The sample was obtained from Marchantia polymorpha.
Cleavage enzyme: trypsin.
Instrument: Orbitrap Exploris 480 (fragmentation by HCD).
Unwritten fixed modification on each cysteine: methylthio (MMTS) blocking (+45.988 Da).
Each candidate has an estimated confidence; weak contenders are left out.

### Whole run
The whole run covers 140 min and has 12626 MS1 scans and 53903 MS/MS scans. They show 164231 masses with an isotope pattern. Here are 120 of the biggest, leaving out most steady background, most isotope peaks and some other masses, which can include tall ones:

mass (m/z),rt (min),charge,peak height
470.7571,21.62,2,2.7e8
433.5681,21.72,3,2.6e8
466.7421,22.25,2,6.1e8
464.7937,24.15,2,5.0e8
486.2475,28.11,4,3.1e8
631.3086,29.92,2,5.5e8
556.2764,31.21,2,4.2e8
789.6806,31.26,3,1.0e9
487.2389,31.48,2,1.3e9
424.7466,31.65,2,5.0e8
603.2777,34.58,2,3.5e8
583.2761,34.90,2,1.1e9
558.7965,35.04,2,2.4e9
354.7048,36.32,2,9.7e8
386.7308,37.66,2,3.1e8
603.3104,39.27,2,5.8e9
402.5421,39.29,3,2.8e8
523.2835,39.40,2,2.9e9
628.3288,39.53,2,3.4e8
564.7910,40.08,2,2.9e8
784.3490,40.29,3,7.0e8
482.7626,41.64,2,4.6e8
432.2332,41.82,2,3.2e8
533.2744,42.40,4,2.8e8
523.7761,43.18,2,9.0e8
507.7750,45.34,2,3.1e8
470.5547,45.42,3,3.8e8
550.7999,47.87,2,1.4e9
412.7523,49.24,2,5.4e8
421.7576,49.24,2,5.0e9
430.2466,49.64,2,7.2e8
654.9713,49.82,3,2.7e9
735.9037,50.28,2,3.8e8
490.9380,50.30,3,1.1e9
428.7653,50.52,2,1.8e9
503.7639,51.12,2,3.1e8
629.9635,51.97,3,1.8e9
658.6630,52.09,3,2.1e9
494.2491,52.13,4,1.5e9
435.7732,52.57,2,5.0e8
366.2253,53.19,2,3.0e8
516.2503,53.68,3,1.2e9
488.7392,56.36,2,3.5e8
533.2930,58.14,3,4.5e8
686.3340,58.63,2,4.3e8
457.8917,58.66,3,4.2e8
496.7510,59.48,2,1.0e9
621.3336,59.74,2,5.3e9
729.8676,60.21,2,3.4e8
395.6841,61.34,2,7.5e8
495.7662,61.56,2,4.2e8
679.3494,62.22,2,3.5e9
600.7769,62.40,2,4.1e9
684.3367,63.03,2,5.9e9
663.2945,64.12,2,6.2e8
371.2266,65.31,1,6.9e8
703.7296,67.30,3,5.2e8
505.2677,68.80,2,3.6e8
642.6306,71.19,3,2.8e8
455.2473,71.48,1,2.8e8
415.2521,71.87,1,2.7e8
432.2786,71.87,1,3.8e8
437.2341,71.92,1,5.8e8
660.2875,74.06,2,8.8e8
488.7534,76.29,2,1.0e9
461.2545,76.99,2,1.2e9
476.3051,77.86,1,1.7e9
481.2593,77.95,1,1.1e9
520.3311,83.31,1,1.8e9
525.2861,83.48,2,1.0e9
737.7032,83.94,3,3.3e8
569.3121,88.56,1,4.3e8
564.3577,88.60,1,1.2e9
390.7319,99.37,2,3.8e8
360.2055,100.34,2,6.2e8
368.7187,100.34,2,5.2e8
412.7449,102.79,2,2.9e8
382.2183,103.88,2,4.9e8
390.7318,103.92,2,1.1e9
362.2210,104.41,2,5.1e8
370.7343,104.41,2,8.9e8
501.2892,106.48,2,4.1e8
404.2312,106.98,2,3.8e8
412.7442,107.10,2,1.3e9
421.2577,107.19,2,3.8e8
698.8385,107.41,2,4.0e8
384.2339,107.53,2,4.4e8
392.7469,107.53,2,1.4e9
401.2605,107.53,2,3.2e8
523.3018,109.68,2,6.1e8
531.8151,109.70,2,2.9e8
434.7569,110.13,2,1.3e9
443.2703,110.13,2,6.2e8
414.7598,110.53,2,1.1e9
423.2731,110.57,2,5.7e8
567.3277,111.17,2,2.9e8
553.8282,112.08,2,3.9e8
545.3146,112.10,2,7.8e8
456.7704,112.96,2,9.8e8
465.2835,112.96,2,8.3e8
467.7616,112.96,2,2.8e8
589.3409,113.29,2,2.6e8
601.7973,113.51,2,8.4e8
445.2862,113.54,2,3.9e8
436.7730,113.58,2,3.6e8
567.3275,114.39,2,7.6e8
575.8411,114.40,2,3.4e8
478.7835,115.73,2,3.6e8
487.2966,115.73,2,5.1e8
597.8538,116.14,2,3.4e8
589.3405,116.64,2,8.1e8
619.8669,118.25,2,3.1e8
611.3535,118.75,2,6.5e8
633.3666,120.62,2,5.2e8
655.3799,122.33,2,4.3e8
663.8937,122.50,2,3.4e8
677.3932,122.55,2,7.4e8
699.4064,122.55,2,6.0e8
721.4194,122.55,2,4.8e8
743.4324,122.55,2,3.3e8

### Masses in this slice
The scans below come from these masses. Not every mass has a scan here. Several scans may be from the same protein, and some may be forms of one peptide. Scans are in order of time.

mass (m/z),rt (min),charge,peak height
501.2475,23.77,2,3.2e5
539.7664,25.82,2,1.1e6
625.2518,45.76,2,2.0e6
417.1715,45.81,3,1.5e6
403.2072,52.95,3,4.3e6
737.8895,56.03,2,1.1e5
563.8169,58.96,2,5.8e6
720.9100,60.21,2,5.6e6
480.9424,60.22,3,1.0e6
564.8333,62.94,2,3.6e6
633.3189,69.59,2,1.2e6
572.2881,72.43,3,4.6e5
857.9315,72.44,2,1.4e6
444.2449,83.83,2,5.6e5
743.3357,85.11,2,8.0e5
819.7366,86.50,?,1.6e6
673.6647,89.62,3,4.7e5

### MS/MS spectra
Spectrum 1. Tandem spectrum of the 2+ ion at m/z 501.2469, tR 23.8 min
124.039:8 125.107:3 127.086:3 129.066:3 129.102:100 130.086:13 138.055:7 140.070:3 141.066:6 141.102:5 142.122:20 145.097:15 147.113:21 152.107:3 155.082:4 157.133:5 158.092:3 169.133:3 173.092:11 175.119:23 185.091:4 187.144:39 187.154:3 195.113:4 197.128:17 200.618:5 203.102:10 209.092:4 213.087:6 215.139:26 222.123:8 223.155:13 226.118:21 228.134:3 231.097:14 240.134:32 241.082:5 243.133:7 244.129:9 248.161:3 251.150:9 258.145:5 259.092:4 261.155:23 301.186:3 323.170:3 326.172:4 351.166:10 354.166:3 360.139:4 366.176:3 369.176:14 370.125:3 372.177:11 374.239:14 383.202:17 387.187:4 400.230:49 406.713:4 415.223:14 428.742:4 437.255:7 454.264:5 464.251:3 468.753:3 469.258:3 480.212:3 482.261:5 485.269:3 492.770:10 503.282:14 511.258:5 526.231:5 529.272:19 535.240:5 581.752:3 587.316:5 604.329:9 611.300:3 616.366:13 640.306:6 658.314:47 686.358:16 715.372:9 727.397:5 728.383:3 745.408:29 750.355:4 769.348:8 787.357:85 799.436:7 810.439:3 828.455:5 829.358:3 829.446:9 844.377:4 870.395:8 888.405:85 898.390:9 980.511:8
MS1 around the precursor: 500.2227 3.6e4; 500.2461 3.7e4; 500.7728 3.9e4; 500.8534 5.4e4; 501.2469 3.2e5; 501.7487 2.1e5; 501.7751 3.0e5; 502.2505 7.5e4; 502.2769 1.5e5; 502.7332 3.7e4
Matches:
#1 ITEEEPQR - very high
Protein: RING-type domain-containing protein (AXG93_854s1030, A0A176VDY2)
Labelled peaks:
175.119 y1
400.230 y3
529.272 y4
658.314 y5
787.357 y6
888.405 y7
215.139 b2
158.092 y1-NH3
383.202 y3-NH3
511.258 y4-H2O
640.306 y5-H2O
769.348 y6-H2O
870.395 y7-H2O
197.128 b2-H2O
326.172 b3-H2O
187.144 a2
360.139 int TEE

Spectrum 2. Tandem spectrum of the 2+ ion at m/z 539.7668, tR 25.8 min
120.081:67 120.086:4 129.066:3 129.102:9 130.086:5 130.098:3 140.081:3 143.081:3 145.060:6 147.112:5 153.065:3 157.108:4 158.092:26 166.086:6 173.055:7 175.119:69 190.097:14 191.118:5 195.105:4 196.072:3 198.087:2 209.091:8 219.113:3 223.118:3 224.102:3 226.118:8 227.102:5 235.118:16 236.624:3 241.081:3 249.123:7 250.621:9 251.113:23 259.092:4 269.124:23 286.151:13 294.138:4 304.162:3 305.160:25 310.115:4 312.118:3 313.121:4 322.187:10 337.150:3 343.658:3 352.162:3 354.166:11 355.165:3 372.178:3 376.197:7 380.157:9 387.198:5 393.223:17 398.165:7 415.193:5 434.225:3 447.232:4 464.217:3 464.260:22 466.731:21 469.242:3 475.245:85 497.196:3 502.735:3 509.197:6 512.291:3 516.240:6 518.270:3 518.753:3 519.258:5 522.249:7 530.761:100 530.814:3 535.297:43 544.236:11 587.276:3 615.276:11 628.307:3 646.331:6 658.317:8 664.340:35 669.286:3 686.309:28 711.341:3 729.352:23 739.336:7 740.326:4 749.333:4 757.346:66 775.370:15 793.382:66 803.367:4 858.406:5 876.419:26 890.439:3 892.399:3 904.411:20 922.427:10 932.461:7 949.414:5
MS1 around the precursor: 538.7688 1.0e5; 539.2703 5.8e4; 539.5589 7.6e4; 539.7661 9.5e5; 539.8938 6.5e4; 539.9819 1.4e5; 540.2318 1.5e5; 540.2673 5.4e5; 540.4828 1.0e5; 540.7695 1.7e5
Matches:
#1 EREEAAAFR - very high
Protein: RNA helicase (AXG93_2035s1410, A0A176VQ24)
Labelled peaks:
175.119 y1
322.187 y2
393.223 y3
464.260 y4
535.297 y5
664.340 y6
793.382 y7
475.245 y8^2
286.151 b2
415.193 b3
544.236 b4
615.276 b5
686.309 b6
343.658 b6^2
757.346 b7
904.411 b8
157.108 y1-H2O
158.092 y1-NH3
305.160 y2-NH3
376.197 y3-NH3
447.232 y4-NH3
518.270 y5-NH3
646.331 y6-H2O
775.370 y7-H2O
932.461 y8-NH3
466.731 y8-NH3^2
269.124 b2-NH3
398.165 b3-NH3
669.286 b6-NH3
739.336 b7-H2O
740.326 b7-NH3
387.198 a3
516.240 a4
587.276 a5
658.317 a6
729.352 a7
876.419 a8
530.761 precursor-H2O^2
143.081 int AA
191.118 int AF-CO
219.113 int AF
241.081 int EE-H2O
259.092 int EE
120.081 immonium F

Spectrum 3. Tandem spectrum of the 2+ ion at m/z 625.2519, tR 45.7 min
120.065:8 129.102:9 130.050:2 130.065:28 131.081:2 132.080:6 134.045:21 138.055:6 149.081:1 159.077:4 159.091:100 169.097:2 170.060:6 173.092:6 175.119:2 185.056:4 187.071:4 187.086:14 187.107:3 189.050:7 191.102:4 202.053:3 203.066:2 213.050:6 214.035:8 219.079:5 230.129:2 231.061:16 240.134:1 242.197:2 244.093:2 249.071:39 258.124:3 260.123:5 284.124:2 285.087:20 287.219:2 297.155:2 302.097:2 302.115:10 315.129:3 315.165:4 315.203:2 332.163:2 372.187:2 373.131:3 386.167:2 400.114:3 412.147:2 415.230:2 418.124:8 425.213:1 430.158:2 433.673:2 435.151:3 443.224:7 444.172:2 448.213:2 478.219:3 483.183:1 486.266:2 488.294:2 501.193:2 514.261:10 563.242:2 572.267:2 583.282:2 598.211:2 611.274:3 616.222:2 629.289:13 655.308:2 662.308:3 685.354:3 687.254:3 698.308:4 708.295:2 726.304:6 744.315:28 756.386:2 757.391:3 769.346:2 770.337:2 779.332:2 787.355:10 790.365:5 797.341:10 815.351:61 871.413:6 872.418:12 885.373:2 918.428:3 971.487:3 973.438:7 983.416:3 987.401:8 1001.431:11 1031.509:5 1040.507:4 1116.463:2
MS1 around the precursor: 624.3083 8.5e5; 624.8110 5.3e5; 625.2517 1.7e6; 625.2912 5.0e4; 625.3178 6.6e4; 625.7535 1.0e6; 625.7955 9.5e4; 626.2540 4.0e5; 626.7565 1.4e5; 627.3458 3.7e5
Matches:
#1 KGEGAADDAWDD - very high
Protein: RNA helicase (AXG93_2035s1410, A0A176VQ24)
Labelled peaks:
134.045 y1
249.071 y2
435.151 y3
315.165 b3
372.187 b4
443.224 b5
514.261 b6
629.289 b7
744.315 b8
815.351 b9
1001.431 b10
1116.463 b11
231.061 y2-H2O
169.097 b2-NH3
297.155 b3-H2O
425.213 b5-H2O
611.274 b7-H2O
726.304 b8-H2O
797.341 b9-H2O
983.416 b10-H2O
415.230 a5
486.266 a6
787.355 a9
973.438 a10
159.077 int GE-CO
187.071 int GE
230.129 int AW-CO
244.093 int GEG
258.124 int AW
302.097 int ADD
302.115 int WD
315.129 int GEGA
159.091 immonium W
Probably co-isolated: AM(+15.99)LQQVDEGSR, charge 2, m/z 625.29; its peaks: y1 175.119, b2 219.079, b3 332.163, y4 448.213, y5 563.242, y6 662.308, y7 790.365, y8 918.428, y9 1031.509

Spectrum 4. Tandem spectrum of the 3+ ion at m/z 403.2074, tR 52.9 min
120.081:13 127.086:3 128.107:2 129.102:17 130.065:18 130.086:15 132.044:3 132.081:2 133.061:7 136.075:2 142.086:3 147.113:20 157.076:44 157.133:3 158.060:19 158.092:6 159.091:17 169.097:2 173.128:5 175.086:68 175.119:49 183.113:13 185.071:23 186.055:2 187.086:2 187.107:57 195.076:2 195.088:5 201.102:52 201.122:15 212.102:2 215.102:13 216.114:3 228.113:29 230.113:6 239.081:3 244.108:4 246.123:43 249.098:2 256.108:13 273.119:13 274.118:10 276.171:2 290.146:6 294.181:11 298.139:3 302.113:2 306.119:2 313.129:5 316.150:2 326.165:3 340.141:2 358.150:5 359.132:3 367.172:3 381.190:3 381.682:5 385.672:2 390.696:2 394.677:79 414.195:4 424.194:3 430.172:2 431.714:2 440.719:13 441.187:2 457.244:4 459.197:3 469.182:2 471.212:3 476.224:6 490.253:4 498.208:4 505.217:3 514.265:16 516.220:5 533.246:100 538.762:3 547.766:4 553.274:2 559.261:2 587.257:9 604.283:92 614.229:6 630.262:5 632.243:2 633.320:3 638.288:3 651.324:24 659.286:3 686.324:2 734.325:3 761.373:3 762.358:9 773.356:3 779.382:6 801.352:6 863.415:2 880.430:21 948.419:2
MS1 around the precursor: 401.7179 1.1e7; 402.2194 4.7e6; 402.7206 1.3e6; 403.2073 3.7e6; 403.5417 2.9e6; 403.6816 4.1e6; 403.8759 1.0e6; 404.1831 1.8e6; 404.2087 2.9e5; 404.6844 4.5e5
Matches:
#1 LDVTQHGYFK - very high
Protein: Large ribosomal subunit protein uL15/eL18 domain-containing protein (AXG93_1278s1100, A0A176WUG8)
Labelled peaks:
147.113 y1
294.181 y2
457.244 y3
514.265 y4
651.324 y5
326.165 y5^2
779.382 y6
880.430 y7
440.719 y7^2
490.253 y8^2
547.766 y9^2
129.102 y1-H2O
130.086 y1-NH3
276.171 y2-H2O
762.358 y6-NH3
381.682 y6-NH3^2
431.714 y7-H2O^2
538.762 y9-H2O^2
201.122 a2
120.081 immonium F
136.075 immonium Y

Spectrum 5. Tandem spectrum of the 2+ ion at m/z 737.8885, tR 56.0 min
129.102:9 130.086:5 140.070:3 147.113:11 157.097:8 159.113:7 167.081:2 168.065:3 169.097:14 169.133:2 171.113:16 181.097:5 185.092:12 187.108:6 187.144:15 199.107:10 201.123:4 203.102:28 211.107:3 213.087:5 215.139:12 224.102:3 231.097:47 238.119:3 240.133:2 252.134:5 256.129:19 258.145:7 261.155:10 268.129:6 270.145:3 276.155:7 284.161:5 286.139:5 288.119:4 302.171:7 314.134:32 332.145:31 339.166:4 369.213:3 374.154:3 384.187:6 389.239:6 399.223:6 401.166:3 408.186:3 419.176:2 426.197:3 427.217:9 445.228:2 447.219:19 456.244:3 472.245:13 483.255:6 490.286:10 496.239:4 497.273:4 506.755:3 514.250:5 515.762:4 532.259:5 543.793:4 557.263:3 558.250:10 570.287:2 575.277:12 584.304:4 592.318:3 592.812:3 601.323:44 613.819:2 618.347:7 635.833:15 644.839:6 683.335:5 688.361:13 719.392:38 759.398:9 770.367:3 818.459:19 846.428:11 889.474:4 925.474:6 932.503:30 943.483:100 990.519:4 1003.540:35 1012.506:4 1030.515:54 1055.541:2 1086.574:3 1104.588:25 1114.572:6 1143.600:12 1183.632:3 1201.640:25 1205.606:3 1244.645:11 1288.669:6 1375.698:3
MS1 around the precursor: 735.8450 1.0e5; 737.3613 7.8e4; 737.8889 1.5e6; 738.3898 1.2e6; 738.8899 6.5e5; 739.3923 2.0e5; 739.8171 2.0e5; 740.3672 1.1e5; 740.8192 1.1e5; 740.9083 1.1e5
Matches:
#1 VSSPTANVTQTLEK - very high
Protein: RNA helicase (AXG93_2035s1410, A0A176VQ24)
Labelled peaks:
147.113 y1
276.155 y2
389.239 y3
490.286 y4
618.347 y5
719.392 y6
818.459 y7
932.503 y8
1003.540 y9
1104.588 y10
1201.640 y11
601.323 y11^2
1288.669 y12
644.839 y12^2
1375.698 y13
688.361 y13^2
187.108 b2
129.102 y1-H2O
130.086 y1-NH3
258.145 y2-H2O
1086.574 y10-H2O
543.793 y10-H2O^2
1183.632 y11-H2O
592.318 y11-H2O^2
592.812 y11-NH3^2
635.833 y12-H2O^2
169.097 b2-H2O
256.129 b3-H2O
159.113 a2
252.134 int PTA-H2O
268.129 int SPT-H2O
270.145 int PTA
286.139 int SPT
384.187 int PTAN
483.255 int PTANV
584.304 int PTANVT
Probably co-isolated: TETLSPSALQGEGGK, charge 2, m/z 737.88; its peaks: b2 231.097, y3 261.155, b3 332.145, b4 445.228, y5 447.219, b5 532.259, y6 575.277, y8 759.398, y9 846.428, y10 943.483, y11 1030.515, y12 1143.600, y13 1244.645

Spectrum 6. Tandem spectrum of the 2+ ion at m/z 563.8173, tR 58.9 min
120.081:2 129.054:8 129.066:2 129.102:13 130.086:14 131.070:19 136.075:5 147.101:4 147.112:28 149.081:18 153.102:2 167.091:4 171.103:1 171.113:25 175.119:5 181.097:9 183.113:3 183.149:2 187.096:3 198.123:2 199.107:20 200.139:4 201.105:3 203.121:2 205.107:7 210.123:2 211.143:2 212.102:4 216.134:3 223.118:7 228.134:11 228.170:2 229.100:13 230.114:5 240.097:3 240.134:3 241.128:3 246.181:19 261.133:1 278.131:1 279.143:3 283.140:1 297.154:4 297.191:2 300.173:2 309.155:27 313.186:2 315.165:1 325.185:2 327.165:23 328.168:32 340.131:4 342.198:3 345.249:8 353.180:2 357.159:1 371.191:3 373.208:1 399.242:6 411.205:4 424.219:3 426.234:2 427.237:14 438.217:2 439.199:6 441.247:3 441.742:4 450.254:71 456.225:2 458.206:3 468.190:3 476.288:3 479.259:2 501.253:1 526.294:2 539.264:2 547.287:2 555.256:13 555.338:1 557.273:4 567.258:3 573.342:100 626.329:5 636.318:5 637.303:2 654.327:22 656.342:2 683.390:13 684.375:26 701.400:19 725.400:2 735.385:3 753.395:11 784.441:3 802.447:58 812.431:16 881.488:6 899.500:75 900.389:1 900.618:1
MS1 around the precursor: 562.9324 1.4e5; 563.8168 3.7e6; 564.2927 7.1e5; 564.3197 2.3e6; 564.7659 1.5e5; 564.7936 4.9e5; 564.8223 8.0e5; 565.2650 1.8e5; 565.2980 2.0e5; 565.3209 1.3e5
Matches:
#1 GGLPTQPMVVK - very high
Protein: Large ribosomal subunit protein uL15/eL18 domain-containing protein (AXG93_1278s1100, A0A176WUG8)
Labelled peaks:
147.112 y1
246.181 y2
345.249 y3
476.288 y4
573.342 y5
701.400 y6
802.447 y7
899.500 y8
450.254 y8^2
228.134 b3
325.185 b4
426.234 b5
129.102 y1-H2O
130.086 y1-NH3
228.170 y2-H2O
684.375 y6-NH3
784.441 y7-H2O
881.488 y8-H2O
441.247 y8-H2O^2
441.742 y8-NH3^2
210.123 b3-H2O
200.139 a3
297.191 a4
171.113 int GL
181.097 int PT-H2O
183.149 int LP-CO
199.107 int PT
201.105 int PM-CO
211.143 int LP
212.102 int TQ-H2O
229.100 int PM
230.114 int TQ
309.155 int PTQ-H2O
327.165 int PTQ
328.168 int PMV
357.159 int QPM
424.219 int PTQP
427.237 int PMVV
456.225 int QPMV
458.206 int TQPM
555.256 int PTQPM
654.327 int PTQPMV

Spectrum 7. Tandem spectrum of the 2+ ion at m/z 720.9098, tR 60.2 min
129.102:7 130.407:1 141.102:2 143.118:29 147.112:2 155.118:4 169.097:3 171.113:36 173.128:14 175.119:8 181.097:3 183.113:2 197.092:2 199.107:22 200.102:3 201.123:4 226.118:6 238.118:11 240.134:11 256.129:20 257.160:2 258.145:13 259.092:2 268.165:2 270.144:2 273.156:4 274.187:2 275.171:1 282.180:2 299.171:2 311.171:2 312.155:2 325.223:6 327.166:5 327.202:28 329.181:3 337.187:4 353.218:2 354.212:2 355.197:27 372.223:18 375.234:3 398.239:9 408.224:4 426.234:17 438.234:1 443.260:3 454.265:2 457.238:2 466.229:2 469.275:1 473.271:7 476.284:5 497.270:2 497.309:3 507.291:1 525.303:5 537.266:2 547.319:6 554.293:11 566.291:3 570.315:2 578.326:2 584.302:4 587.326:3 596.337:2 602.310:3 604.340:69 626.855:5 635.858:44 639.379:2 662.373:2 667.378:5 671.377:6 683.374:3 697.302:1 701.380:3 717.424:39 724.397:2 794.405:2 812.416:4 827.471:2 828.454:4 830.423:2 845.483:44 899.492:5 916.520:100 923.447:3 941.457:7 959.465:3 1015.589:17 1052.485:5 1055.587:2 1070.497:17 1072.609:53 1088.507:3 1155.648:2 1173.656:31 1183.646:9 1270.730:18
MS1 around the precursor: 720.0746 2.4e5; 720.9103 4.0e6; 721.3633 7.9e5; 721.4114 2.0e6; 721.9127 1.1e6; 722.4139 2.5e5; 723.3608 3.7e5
Matches:
#1 VAPTGVAQIGATTVR - very high
Protein: RNA helicase (AXG93_2035s1410, A0A176VQ24)
Labelled peaks:
175.119 y1
274.187 y2
375.234 y3
476.284 y4
547.319 y5
604.340 y6
717.424 y7
845.483 y8
916.520 y9
1015.589 y10
1072.609 y11
1173.656 y12
587.326 y12^2
635.858 y13^2
671.377 y14^2
171.113 b2
268.165 b3
426.234 b5
525.303 b6
596.337 b7
724.397 b8
257.160 y2-NH3
827.471 y8-H2O
828.454 y8-NH3
899.492 y9-NH3
1055.587 y11-NH3
1155.648 y12-H2O
626.855 y13-H2O^2
662.373 y14-H2O^2
408.224 b5-H2O
507.291 b6-H2O
578.326 b7-H2O
143.118 a2
398.239 a5
497.309 a6
141.102 int AP-CO
169.097 int AP
173.128 int TV-CO
181.097 int PT-H2O
183.113 int TV-H2O
199.107 int PT
200.102 int AQ
201.123 int TV
238.118 int PTG-H2O
240.134 int TGV-H2O
256.129 int PTG
258.145 int TGV
270.144 int APT
299.171 int VAQ
327.166 int APTG
329.181 int TGVA
355.197 int PTGV
554.293 int PTGVAQ

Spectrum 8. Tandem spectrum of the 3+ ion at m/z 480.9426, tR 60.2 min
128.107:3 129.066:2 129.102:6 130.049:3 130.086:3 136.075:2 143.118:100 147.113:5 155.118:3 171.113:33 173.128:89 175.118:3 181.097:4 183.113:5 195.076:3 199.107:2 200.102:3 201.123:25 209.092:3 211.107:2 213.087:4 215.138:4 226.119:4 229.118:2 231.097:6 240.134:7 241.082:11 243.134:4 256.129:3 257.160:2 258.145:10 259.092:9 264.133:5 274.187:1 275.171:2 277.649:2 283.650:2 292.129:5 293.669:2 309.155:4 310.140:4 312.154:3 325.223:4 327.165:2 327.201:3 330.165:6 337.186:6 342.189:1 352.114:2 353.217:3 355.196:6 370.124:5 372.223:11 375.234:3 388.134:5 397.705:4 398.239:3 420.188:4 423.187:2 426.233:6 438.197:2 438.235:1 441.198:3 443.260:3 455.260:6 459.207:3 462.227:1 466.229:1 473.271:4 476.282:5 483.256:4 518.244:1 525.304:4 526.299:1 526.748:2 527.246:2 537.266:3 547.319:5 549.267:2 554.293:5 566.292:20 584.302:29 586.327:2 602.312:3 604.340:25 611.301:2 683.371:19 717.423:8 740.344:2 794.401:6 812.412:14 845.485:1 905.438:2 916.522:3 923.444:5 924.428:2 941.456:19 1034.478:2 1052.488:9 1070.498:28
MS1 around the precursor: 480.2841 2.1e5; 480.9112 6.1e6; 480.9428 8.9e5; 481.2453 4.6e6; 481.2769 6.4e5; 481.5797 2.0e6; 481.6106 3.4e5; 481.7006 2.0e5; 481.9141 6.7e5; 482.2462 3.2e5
Same neutral mass as scan 7, in a different charge state and at about the same time. Shared peaks include scan 7's y2, y3, y4, y5, y6, y7, y8 and y9.
Matches:
#1 VAPTGVAQIGATTVR - very high
Protein: RNA helicase (AXG93_2035s1410, A0A176VQ24)
Labelled peaks:
175.118 y1
274.187 y2
375.234 y3
476.282 y4
547.319 y5
604.340 y6
717.423 y7
845.485 y8
916.522 y9
171.113 b2
426.233 b5
525.304 b6
257.160 y2-NH3
586.327 y6-H2O
293.669 y6-H2O^2
143.118 a2
398.239 a5
240.134 int TGV-H2O
256.129 int PTG
258.145 int TGV
327.165 int APTG
355.196 int PTGV
554.293 int PTGVAQ

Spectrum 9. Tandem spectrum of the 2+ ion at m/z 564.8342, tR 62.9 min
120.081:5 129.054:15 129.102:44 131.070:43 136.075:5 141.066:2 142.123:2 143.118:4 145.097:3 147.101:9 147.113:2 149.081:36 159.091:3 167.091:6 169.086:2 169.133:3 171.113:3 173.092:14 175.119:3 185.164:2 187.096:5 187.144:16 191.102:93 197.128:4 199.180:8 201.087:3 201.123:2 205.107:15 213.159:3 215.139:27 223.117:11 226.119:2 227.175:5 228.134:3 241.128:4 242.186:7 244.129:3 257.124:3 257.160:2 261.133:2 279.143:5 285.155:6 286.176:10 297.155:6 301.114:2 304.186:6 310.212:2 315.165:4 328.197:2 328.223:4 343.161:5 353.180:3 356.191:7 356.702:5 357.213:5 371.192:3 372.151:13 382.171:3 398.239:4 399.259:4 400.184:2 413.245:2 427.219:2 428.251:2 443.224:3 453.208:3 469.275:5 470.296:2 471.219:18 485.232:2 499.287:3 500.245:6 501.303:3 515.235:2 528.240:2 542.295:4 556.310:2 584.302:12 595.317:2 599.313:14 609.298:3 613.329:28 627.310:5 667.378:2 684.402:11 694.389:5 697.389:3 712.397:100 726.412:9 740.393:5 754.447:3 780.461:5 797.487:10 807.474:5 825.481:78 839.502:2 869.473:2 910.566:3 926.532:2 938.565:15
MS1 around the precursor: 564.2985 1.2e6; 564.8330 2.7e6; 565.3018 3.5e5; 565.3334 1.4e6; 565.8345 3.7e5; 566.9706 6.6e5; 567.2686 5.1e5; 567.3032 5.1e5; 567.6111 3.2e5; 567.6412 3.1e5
Matches:
#1 IKDAGGAVILTA - very high
Protein: Large ribosomal subunit protein uL15/eL18 domain-containing protein (AXG93_1278s1100, A0A176WUG8)
Labelled peaks:
191.102 y2
304.186 y3
242.186 b2
357.213 b3
428.251 b4
542.295 b6
613.329 b7
712.397 b8
356.702 b8^2
825.481 b9
413.245 b9^2
938.565 b10
173.092 y2-H2O
286.176 y3-H2O
399.259 y4-H2O
754.447 y9-H2O
869.473 y10-H2O
499.287 y11-H2O^2
595.317 b7-H2O
694.389 b8-H2O
807.474 b9-H2O
684.402 a8
797.487 a9
910.566 a10
143.118 int AV-CO
171.113 int AV
185.164 int VI-CO
187.144 int LT-CO
197.128 int LT-H2O
199.180 int IL-CO
213.159 int VI
215.139 int LT
227.175 int IL
228.134 int GAV
244.129 int KD
257.124 int AGGA
285.155 int GGAV
301.114 int DAGG
310.212 int ILT-H2O
315.165 int KDA
328.223 int ILT

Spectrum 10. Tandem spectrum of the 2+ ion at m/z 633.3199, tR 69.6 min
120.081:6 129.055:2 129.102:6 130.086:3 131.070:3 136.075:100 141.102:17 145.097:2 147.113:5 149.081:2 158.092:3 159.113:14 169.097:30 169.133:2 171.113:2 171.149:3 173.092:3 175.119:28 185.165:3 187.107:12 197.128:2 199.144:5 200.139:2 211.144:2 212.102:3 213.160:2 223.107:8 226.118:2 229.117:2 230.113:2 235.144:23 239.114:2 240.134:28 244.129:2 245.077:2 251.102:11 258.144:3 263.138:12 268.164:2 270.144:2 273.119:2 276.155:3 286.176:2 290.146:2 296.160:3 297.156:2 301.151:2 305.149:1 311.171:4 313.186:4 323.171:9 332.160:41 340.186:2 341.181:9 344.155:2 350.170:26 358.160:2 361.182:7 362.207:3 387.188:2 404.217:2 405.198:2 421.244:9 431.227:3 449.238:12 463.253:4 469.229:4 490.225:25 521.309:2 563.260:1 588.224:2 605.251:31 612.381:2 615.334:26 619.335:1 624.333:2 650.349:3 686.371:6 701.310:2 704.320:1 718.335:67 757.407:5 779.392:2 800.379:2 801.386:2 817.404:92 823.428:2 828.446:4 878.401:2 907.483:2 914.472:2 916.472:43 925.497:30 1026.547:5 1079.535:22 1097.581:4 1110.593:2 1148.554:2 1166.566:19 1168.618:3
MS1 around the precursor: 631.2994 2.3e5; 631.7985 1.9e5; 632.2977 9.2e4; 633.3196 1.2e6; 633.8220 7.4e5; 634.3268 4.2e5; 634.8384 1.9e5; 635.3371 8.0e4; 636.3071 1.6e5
Matches:
#1 VSYVVLDEADR - very high
Protein: RNA helicase (AXG93_2035s1410, A0A176VQ24)
Labelled peaks:
175.119 y1
290.146 y2
361.182 y3
490.225 y4
605.251 y5
718.335 y6
817.404 y7
916.472 y8
1079.535 y9
1166.566 y10
187.107 b2
350.170 b3
449.238 b4
158.092 y1-NH3
273.119 y2-NH3
344.155 y3-NH3
588.224 y5-NH3
701.310 y6-NH3
800.379 y7-NH3
1148.554 y10-H2O
169.097 b2-H2O
332.160 b3-H2O
431.227 b4-H2O
159.113 a2
421.244 a4
171.149 int VV-CO
185.165 int VL-CO
199.144 int VV
213.160 int VL
223.107 int SY-CO
229.117 int LD
235.144 int YV-CO
245.077 int DE
251.102 int SY
263.138 int YV
358.160 int LDE
362.207 int YVV
136.075 immonium Y

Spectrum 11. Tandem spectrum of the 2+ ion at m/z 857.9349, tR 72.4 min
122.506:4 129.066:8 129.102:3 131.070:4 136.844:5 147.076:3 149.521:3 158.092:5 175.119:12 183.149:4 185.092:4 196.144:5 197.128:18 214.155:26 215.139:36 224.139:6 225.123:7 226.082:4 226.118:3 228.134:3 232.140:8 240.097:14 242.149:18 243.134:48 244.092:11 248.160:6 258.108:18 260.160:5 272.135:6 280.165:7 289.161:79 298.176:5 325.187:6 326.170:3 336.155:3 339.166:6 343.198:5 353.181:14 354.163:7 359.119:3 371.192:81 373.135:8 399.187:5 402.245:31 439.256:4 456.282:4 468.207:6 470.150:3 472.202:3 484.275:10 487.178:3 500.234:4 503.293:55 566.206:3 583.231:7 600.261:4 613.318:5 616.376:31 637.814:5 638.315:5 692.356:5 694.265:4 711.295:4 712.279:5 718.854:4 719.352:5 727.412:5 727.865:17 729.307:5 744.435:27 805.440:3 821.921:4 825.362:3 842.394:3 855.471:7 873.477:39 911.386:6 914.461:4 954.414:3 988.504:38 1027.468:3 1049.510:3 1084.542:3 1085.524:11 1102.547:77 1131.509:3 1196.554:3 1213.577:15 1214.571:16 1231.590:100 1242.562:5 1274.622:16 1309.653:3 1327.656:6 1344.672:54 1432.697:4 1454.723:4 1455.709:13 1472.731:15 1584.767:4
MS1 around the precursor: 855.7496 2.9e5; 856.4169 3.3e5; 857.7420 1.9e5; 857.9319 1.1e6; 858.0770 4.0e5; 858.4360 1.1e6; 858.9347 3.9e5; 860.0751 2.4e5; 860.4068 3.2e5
Matches:
#1 IEQLENDEQLTIGGR - very high
Protein: Amino acid transporter transmembrane domain-containing protein (AXG93_1955s1050, A0A176VZ94)
Labelled peaks:
175.119 y1
232.140 y2
289.161 y3
402.245 y4
503.293 y5
616.376 y6
744.435 y7
873.477 y8
988.504 y9
1102.547 y10
1231.590 y11
1344.672 y12
1472.731 y13
243.134 b2
371.192 b3
484.275 b4
613.318 b5
842.394 b7
158.092 y1-NH3
272.135 y3-NH3
727.412 y7-NH3
855.471 y8-H2O
1084.542 y10-H2O
1085.524 y10-NH3
1213.577 y11-H2O
1214.571 y11-NH3
1327.656 y12-NH3
1454.723 y13-H2O
1455.709 y13-NH3
727.865 y13-H2O^2
225.123 b2-H2O
353.181 b3-H2O
354.163 b3-NH3
825.362 b7-NH3
215.139 a2
343.198 a3
456.282 a4
214.155 int QL-CO
226.082 int EN-H2O
228.134 int IGG
240.097 int EQ-H2O
242.149 int QL
244.092 int EN
258.108 int EQ
359.119 int END
373.135 int DEQ
472.202 int LEND
487.178 int NDEQ
500.234 int EQLE

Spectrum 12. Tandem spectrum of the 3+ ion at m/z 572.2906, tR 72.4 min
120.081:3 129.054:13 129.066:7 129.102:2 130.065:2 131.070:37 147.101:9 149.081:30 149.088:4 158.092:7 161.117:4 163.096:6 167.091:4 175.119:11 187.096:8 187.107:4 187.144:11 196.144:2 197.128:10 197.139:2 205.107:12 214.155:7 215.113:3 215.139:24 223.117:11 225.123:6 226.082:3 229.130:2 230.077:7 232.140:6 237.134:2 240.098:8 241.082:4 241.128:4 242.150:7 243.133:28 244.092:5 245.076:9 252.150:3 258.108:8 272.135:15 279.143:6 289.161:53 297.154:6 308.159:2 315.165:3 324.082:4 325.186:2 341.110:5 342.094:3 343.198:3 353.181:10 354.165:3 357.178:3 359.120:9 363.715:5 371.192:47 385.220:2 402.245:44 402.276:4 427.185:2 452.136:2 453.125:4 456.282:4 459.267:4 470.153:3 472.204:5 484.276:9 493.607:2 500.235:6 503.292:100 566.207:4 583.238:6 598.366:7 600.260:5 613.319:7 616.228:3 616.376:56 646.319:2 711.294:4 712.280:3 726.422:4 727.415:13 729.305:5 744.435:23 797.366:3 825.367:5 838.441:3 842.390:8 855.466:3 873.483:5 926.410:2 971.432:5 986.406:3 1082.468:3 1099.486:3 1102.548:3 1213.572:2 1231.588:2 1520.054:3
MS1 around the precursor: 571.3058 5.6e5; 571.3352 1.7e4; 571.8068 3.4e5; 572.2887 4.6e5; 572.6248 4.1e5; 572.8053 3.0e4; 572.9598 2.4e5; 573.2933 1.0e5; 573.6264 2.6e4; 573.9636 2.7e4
Same neutral mass as scan 11, at another charge and at about the same time. Shared peaks include that scan's y3, y4, y5, y6, y7, y8, y10 and y11.
Matches:
#1 IEQLENDEQLTIGGR - very high
Protein: Amino acid transporter transmembrane domain-containing protein (AXG93_1955s1050, A0A176VZ94)
Labelled peaks:
175.119 y1
232.140 y2
289.161 y3
402.245 y4
503.292 y5
252.150 y5^2
616.376 y6
744.435 y7
873.483 y8
1102.548 y10
1231.588 y11
243.133 b2
371.192 b3
484.276 b4
613.319 b5
842.390 b7
971.432 b8
1099.486 b9
158.092 y1-NH3
215.113 y2-NH3
272.135 y3-NH3
385.220 y4-NH3
598.366 y6-H2O
726.422 y7-H2O
727.415 y7-NH3
363.715 y7-H2O^2
855.466 y8-H2O
1213.572 y11-H2O
225.123 b2-H2O
353.181 b3-H2O
354.165 b3-NH3
825.367 b7-NH3
1082.468 b9-NH3
215.139 a2
343.198 a3
456.282 a4
214.155 int QL-CO
226.082 int EN-H2O
230.077 int ND
240.098 int EQ-H2O
242.150 int QL
244.092 int EN
245.076 int DE
258.108 int EQ
341.110 int END-H2O
357.178 int LEN
359.120 int END
472.204 int LEND
500.235 int EQLE

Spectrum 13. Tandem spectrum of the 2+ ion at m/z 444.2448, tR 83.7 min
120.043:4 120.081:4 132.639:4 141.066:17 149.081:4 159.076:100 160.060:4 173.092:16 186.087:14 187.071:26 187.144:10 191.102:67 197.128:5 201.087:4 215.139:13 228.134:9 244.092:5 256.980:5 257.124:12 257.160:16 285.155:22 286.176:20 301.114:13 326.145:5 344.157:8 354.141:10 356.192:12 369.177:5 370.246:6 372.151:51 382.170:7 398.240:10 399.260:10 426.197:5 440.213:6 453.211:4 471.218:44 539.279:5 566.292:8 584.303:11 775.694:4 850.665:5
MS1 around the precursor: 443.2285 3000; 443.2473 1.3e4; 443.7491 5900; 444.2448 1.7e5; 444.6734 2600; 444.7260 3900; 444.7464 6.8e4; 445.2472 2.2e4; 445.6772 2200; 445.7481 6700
Compared with scan 9, the neutral mass is about 241.18 Da lighter. Recurring here: scan 9's y2. Moved by the same mass: that scan's b4 to 187.071 (b2 here), b6 to 301.114 (b4 here), b7 to 372.151 (b5 here), b8 to 471.218 (b6 here), b9 to 584.303 (b7 here).
Matches:
#1 DAGGAVILTA - very high
Protein: Large ribosomal subunit protein uL15/eL18 domain-containing protein (AXG93_1278s1100, A0A176WUG8)
Labelled peaks:
191.102 y2
187.071 b2
244.092 b3
301.114 b4
372.151 b5
471.218 b6
584.303 b7
173.092 y2-H2O
286.176 y3-H2O
399.260 y4-H2O
354.141 b5-H2O
453.211 b6-H2O
566.292 b7-H2O
159.076 a2
344.157 a5
186.087 int AGG
187.144 int LT-CO
197.128 int LT-H2O
215.139 int LT
228.134 int GAV
257.124 int AGGA
285.155 int GGAV

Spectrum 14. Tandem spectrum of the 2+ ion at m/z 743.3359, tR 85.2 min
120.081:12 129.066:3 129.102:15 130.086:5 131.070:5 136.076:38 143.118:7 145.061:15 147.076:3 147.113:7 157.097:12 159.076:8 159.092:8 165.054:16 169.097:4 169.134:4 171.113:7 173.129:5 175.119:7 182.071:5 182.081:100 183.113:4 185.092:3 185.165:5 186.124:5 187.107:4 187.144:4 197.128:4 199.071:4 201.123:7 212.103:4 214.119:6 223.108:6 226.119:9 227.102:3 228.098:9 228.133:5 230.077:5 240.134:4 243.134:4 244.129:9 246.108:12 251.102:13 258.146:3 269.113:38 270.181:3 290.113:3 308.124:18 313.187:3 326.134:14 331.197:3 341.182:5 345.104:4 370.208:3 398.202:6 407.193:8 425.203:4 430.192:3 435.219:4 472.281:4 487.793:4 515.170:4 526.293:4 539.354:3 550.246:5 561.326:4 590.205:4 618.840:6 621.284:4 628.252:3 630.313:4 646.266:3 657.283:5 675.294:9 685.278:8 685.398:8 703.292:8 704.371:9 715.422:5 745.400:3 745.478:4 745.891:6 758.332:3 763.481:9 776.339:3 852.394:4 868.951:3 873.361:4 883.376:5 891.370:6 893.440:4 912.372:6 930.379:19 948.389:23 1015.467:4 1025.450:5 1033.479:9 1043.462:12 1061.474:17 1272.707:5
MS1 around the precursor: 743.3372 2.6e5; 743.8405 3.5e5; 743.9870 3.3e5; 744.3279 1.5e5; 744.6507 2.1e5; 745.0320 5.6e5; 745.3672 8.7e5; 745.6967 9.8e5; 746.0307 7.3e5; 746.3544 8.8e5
Matches:
#1 TGSLGGSDTDGIVGSY - very high
Protein: Amino acid transporter transmembrane domain-containing protein (AXG93_1955s1050, A0A176VZ94)
Labelled peaks:
182.081 y1
269.113 y2
326.134 y3
425.203 y4
159.076 b2
246.108 b3
675.294 b8
776.339 b9
891.370 b10
948.389 b11
1061.474 b12
251.102 y2-H2O
308.124 y3-H2O
407.193 y4-H2O
228.098 b3-H2O
341.182 b4-H2O
398.202 b5-H2O
657.283 b8-H2O
758.332 b9-H2O
873.361 b10-H2O
930.379 b11-H2O
1043.462 b12-H2O
1033.479 a12
129.102 int VG-CO
143.118 int LG-CO
145.061 int GS
157.097 int VG
171.113 int LG
173.129 int SL-CO
183.113 int SL-H2O
201.123 int SL
226.119 int VGS-H2O
228.133 int LGG
240.134 int GSL-H2O
244.129 int VGS
258.146 int GSL
270.181 int GIV
136.076 immonium Y

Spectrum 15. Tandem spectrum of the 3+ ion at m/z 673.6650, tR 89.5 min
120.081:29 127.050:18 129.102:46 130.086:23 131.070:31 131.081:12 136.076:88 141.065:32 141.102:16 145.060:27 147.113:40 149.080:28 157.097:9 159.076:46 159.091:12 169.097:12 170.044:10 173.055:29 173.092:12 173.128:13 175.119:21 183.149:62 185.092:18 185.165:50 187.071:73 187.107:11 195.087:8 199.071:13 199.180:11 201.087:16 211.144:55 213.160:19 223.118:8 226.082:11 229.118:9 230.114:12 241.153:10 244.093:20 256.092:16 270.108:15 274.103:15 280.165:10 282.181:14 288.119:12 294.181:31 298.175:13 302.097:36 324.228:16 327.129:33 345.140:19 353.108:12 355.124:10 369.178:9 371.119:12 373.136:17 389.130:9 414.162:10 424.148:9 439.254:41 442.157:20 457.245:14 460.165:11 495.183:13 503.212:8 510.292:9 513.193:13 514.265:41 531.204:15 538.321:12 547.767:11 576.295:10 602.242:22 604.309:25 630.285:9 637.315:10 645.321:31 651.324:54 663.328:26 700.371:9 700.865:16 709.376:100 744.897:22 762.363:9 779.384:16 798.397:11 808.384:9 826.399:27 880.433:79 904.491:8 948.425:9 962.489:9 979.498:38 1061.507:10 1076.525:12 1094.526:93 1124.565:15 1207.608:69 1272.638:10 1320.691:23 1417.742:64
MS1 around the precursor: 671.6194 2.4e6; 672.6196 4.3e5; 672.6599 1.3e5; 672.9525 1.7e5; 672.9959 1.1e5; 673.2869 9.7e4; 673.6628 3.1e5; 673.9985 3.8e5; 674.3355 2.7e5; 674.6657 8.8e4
Relative to scan 4, this peptide measures about 811.37 Da heavier. Recurring here: that scan's y1, y2, y3, y4, y5, y6, y7 and y9^2.
Matches:
#1 AN(+0.98)GESAAPLLDVTQHGYFK - high
Protein: Large ribosomal subunit protein uL15/eL18 domain-containing protein (AXG93_1278s1100, A0A176WUG8)
Labelled peaks:
147.113 y1
294.181 y2
457.245 y3
514.265 y4
651.324 y5
779.384 y6
880.433 y7
979.498 y8
1094.526 y9
547.767 y9^2
1207.608 y10
604.309 y10^2
1320.691 y11
1417.742 y12
709.376 y12^2
744.897 y13^2
187.071 b2
244.093 b3
373.136 b4
460.165 b5
531.204 b6
602.242 b7
129.102 y1-H2O
130.086 y1-NH3
762.363 y6-NH3
700.371 y12-H2O^2
700.865 y12-NH3^2
170.044 b2-NH3
226.082 b3-H2O
355.124 b4-H2O
442.157 b5-H2O
513.193 b6-H2O
159.076 a2
345.140 a4
503.212 a6
141.102 int AP-CO
145.060 int N(+0.98)G-CO
169.097 int AP
173.055 int N(+0.98)G
183.149 int PL-CO
195.087 int HG
211.144 int PL
229.118 int LD
230.114 int TQ
256.092 int GES-H2O
270.108 int ESA-H2O
274.103 int GES
282.181 int APL
288.119 int ESA
302.097 int N(+0.98)GE
324.228 int PLL
389.130 int N(+0.98)GES
439.254 int PLLD
538.321 int PLLDV
120.081 immonium F
136.076 immonium Y

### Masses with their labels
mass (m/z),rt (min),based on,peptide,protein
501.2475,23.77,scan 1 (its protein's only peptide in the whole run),ITEEEPQR,RING-type domain-containing protein (A0A176VDY2) (rests on one peptide)
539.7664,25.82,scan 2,EREEAAAFR,RNA helicase (A0A176VQ24)
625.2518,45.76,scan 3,KGEGAADDAWDD,RNA helicase (A0A176VQ24)
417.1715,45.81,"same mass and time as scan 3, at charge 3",KGEGAADDAWDD,RNA helicase (A0A176VQ24)
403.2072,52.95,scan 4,LDVTQHGYFK,Large ribosomal subunit protein uL15/eL18 domain-containing protein (A0A176WUG8)
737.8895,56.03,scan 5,VSSPTANVTQTLEK,RNA helicase (A0A176VQ24)
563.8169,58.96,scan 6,GGLPTQPMVVK,Large ribosomal subunit protein uL15/eL18 domain-containing protein (A0A176WUG8)
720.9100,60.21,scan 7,VAPTGVAQIGATTVR,RNA helicase (A0A176VQ24)
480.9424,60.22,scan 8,VAPTGVAQIGATTVR,RNA helicase (A0A176VQ24)
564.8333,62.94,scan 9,IKDAGGAVILTA,Large ribosomal subunit protein uL15/eL18 domain-containing protein (A0A176WUG8)
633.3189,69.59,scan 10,VSYVVLDEADR,RNA helicase (A0A176VQ24)
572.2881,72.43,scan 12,IEQLENDEQLTIGGR,Amino acid transporter transmembrane domain-containing protein (A0A176VZ94)
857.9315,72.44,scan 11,IEQLENDEQLTIGGR,Amino acid transporter transmembrane domain-containing protein (A0A176VZ94)
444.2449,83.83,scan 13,DAGGAVILTA,Large ribosomal subunit protein uL15/eL18 domain-containing protein (A0A176WUG8)
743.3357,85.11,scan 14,TGSLGGSDTDGIVGSY,Amino acid transporter transmembrane domain-containing protein (A0A176VZ94)
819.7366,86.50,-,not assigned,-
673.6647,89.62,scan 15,AN(+0.98)GESAAPLLDVTQHGYFK,Large ribosomal subunit protein uL15/eL18 domain-containing protein (A0A176WUG8)

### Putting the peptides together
- Scans 2, 3, 5, 7, 8 and 10: 5 peptides of RNA helicase (AXG93_2035s1410, A0A176VQ24). These scans cover residues 356-366, 419-432, 600-608, 612-626 and 643-654 of its 654 residues.
- Scans 4, 6, 9, 13 and 15: 5 peptides of Large ribosomal subunit protein uL15/eL18 domain-containing protein (AXG93_1278s1100, A0A176WUG8). These scans cover residues 782-800, 805-815 and 827-838 of its 838 residues.
- Scans 11, 12 and 14: 2 peptides of Amino acid transporter transmembrane domain-containing protein (AXG93_1955s1050, A0A176VZ94). These scans cover residues 6-21 and 31-45 of its 706 residues.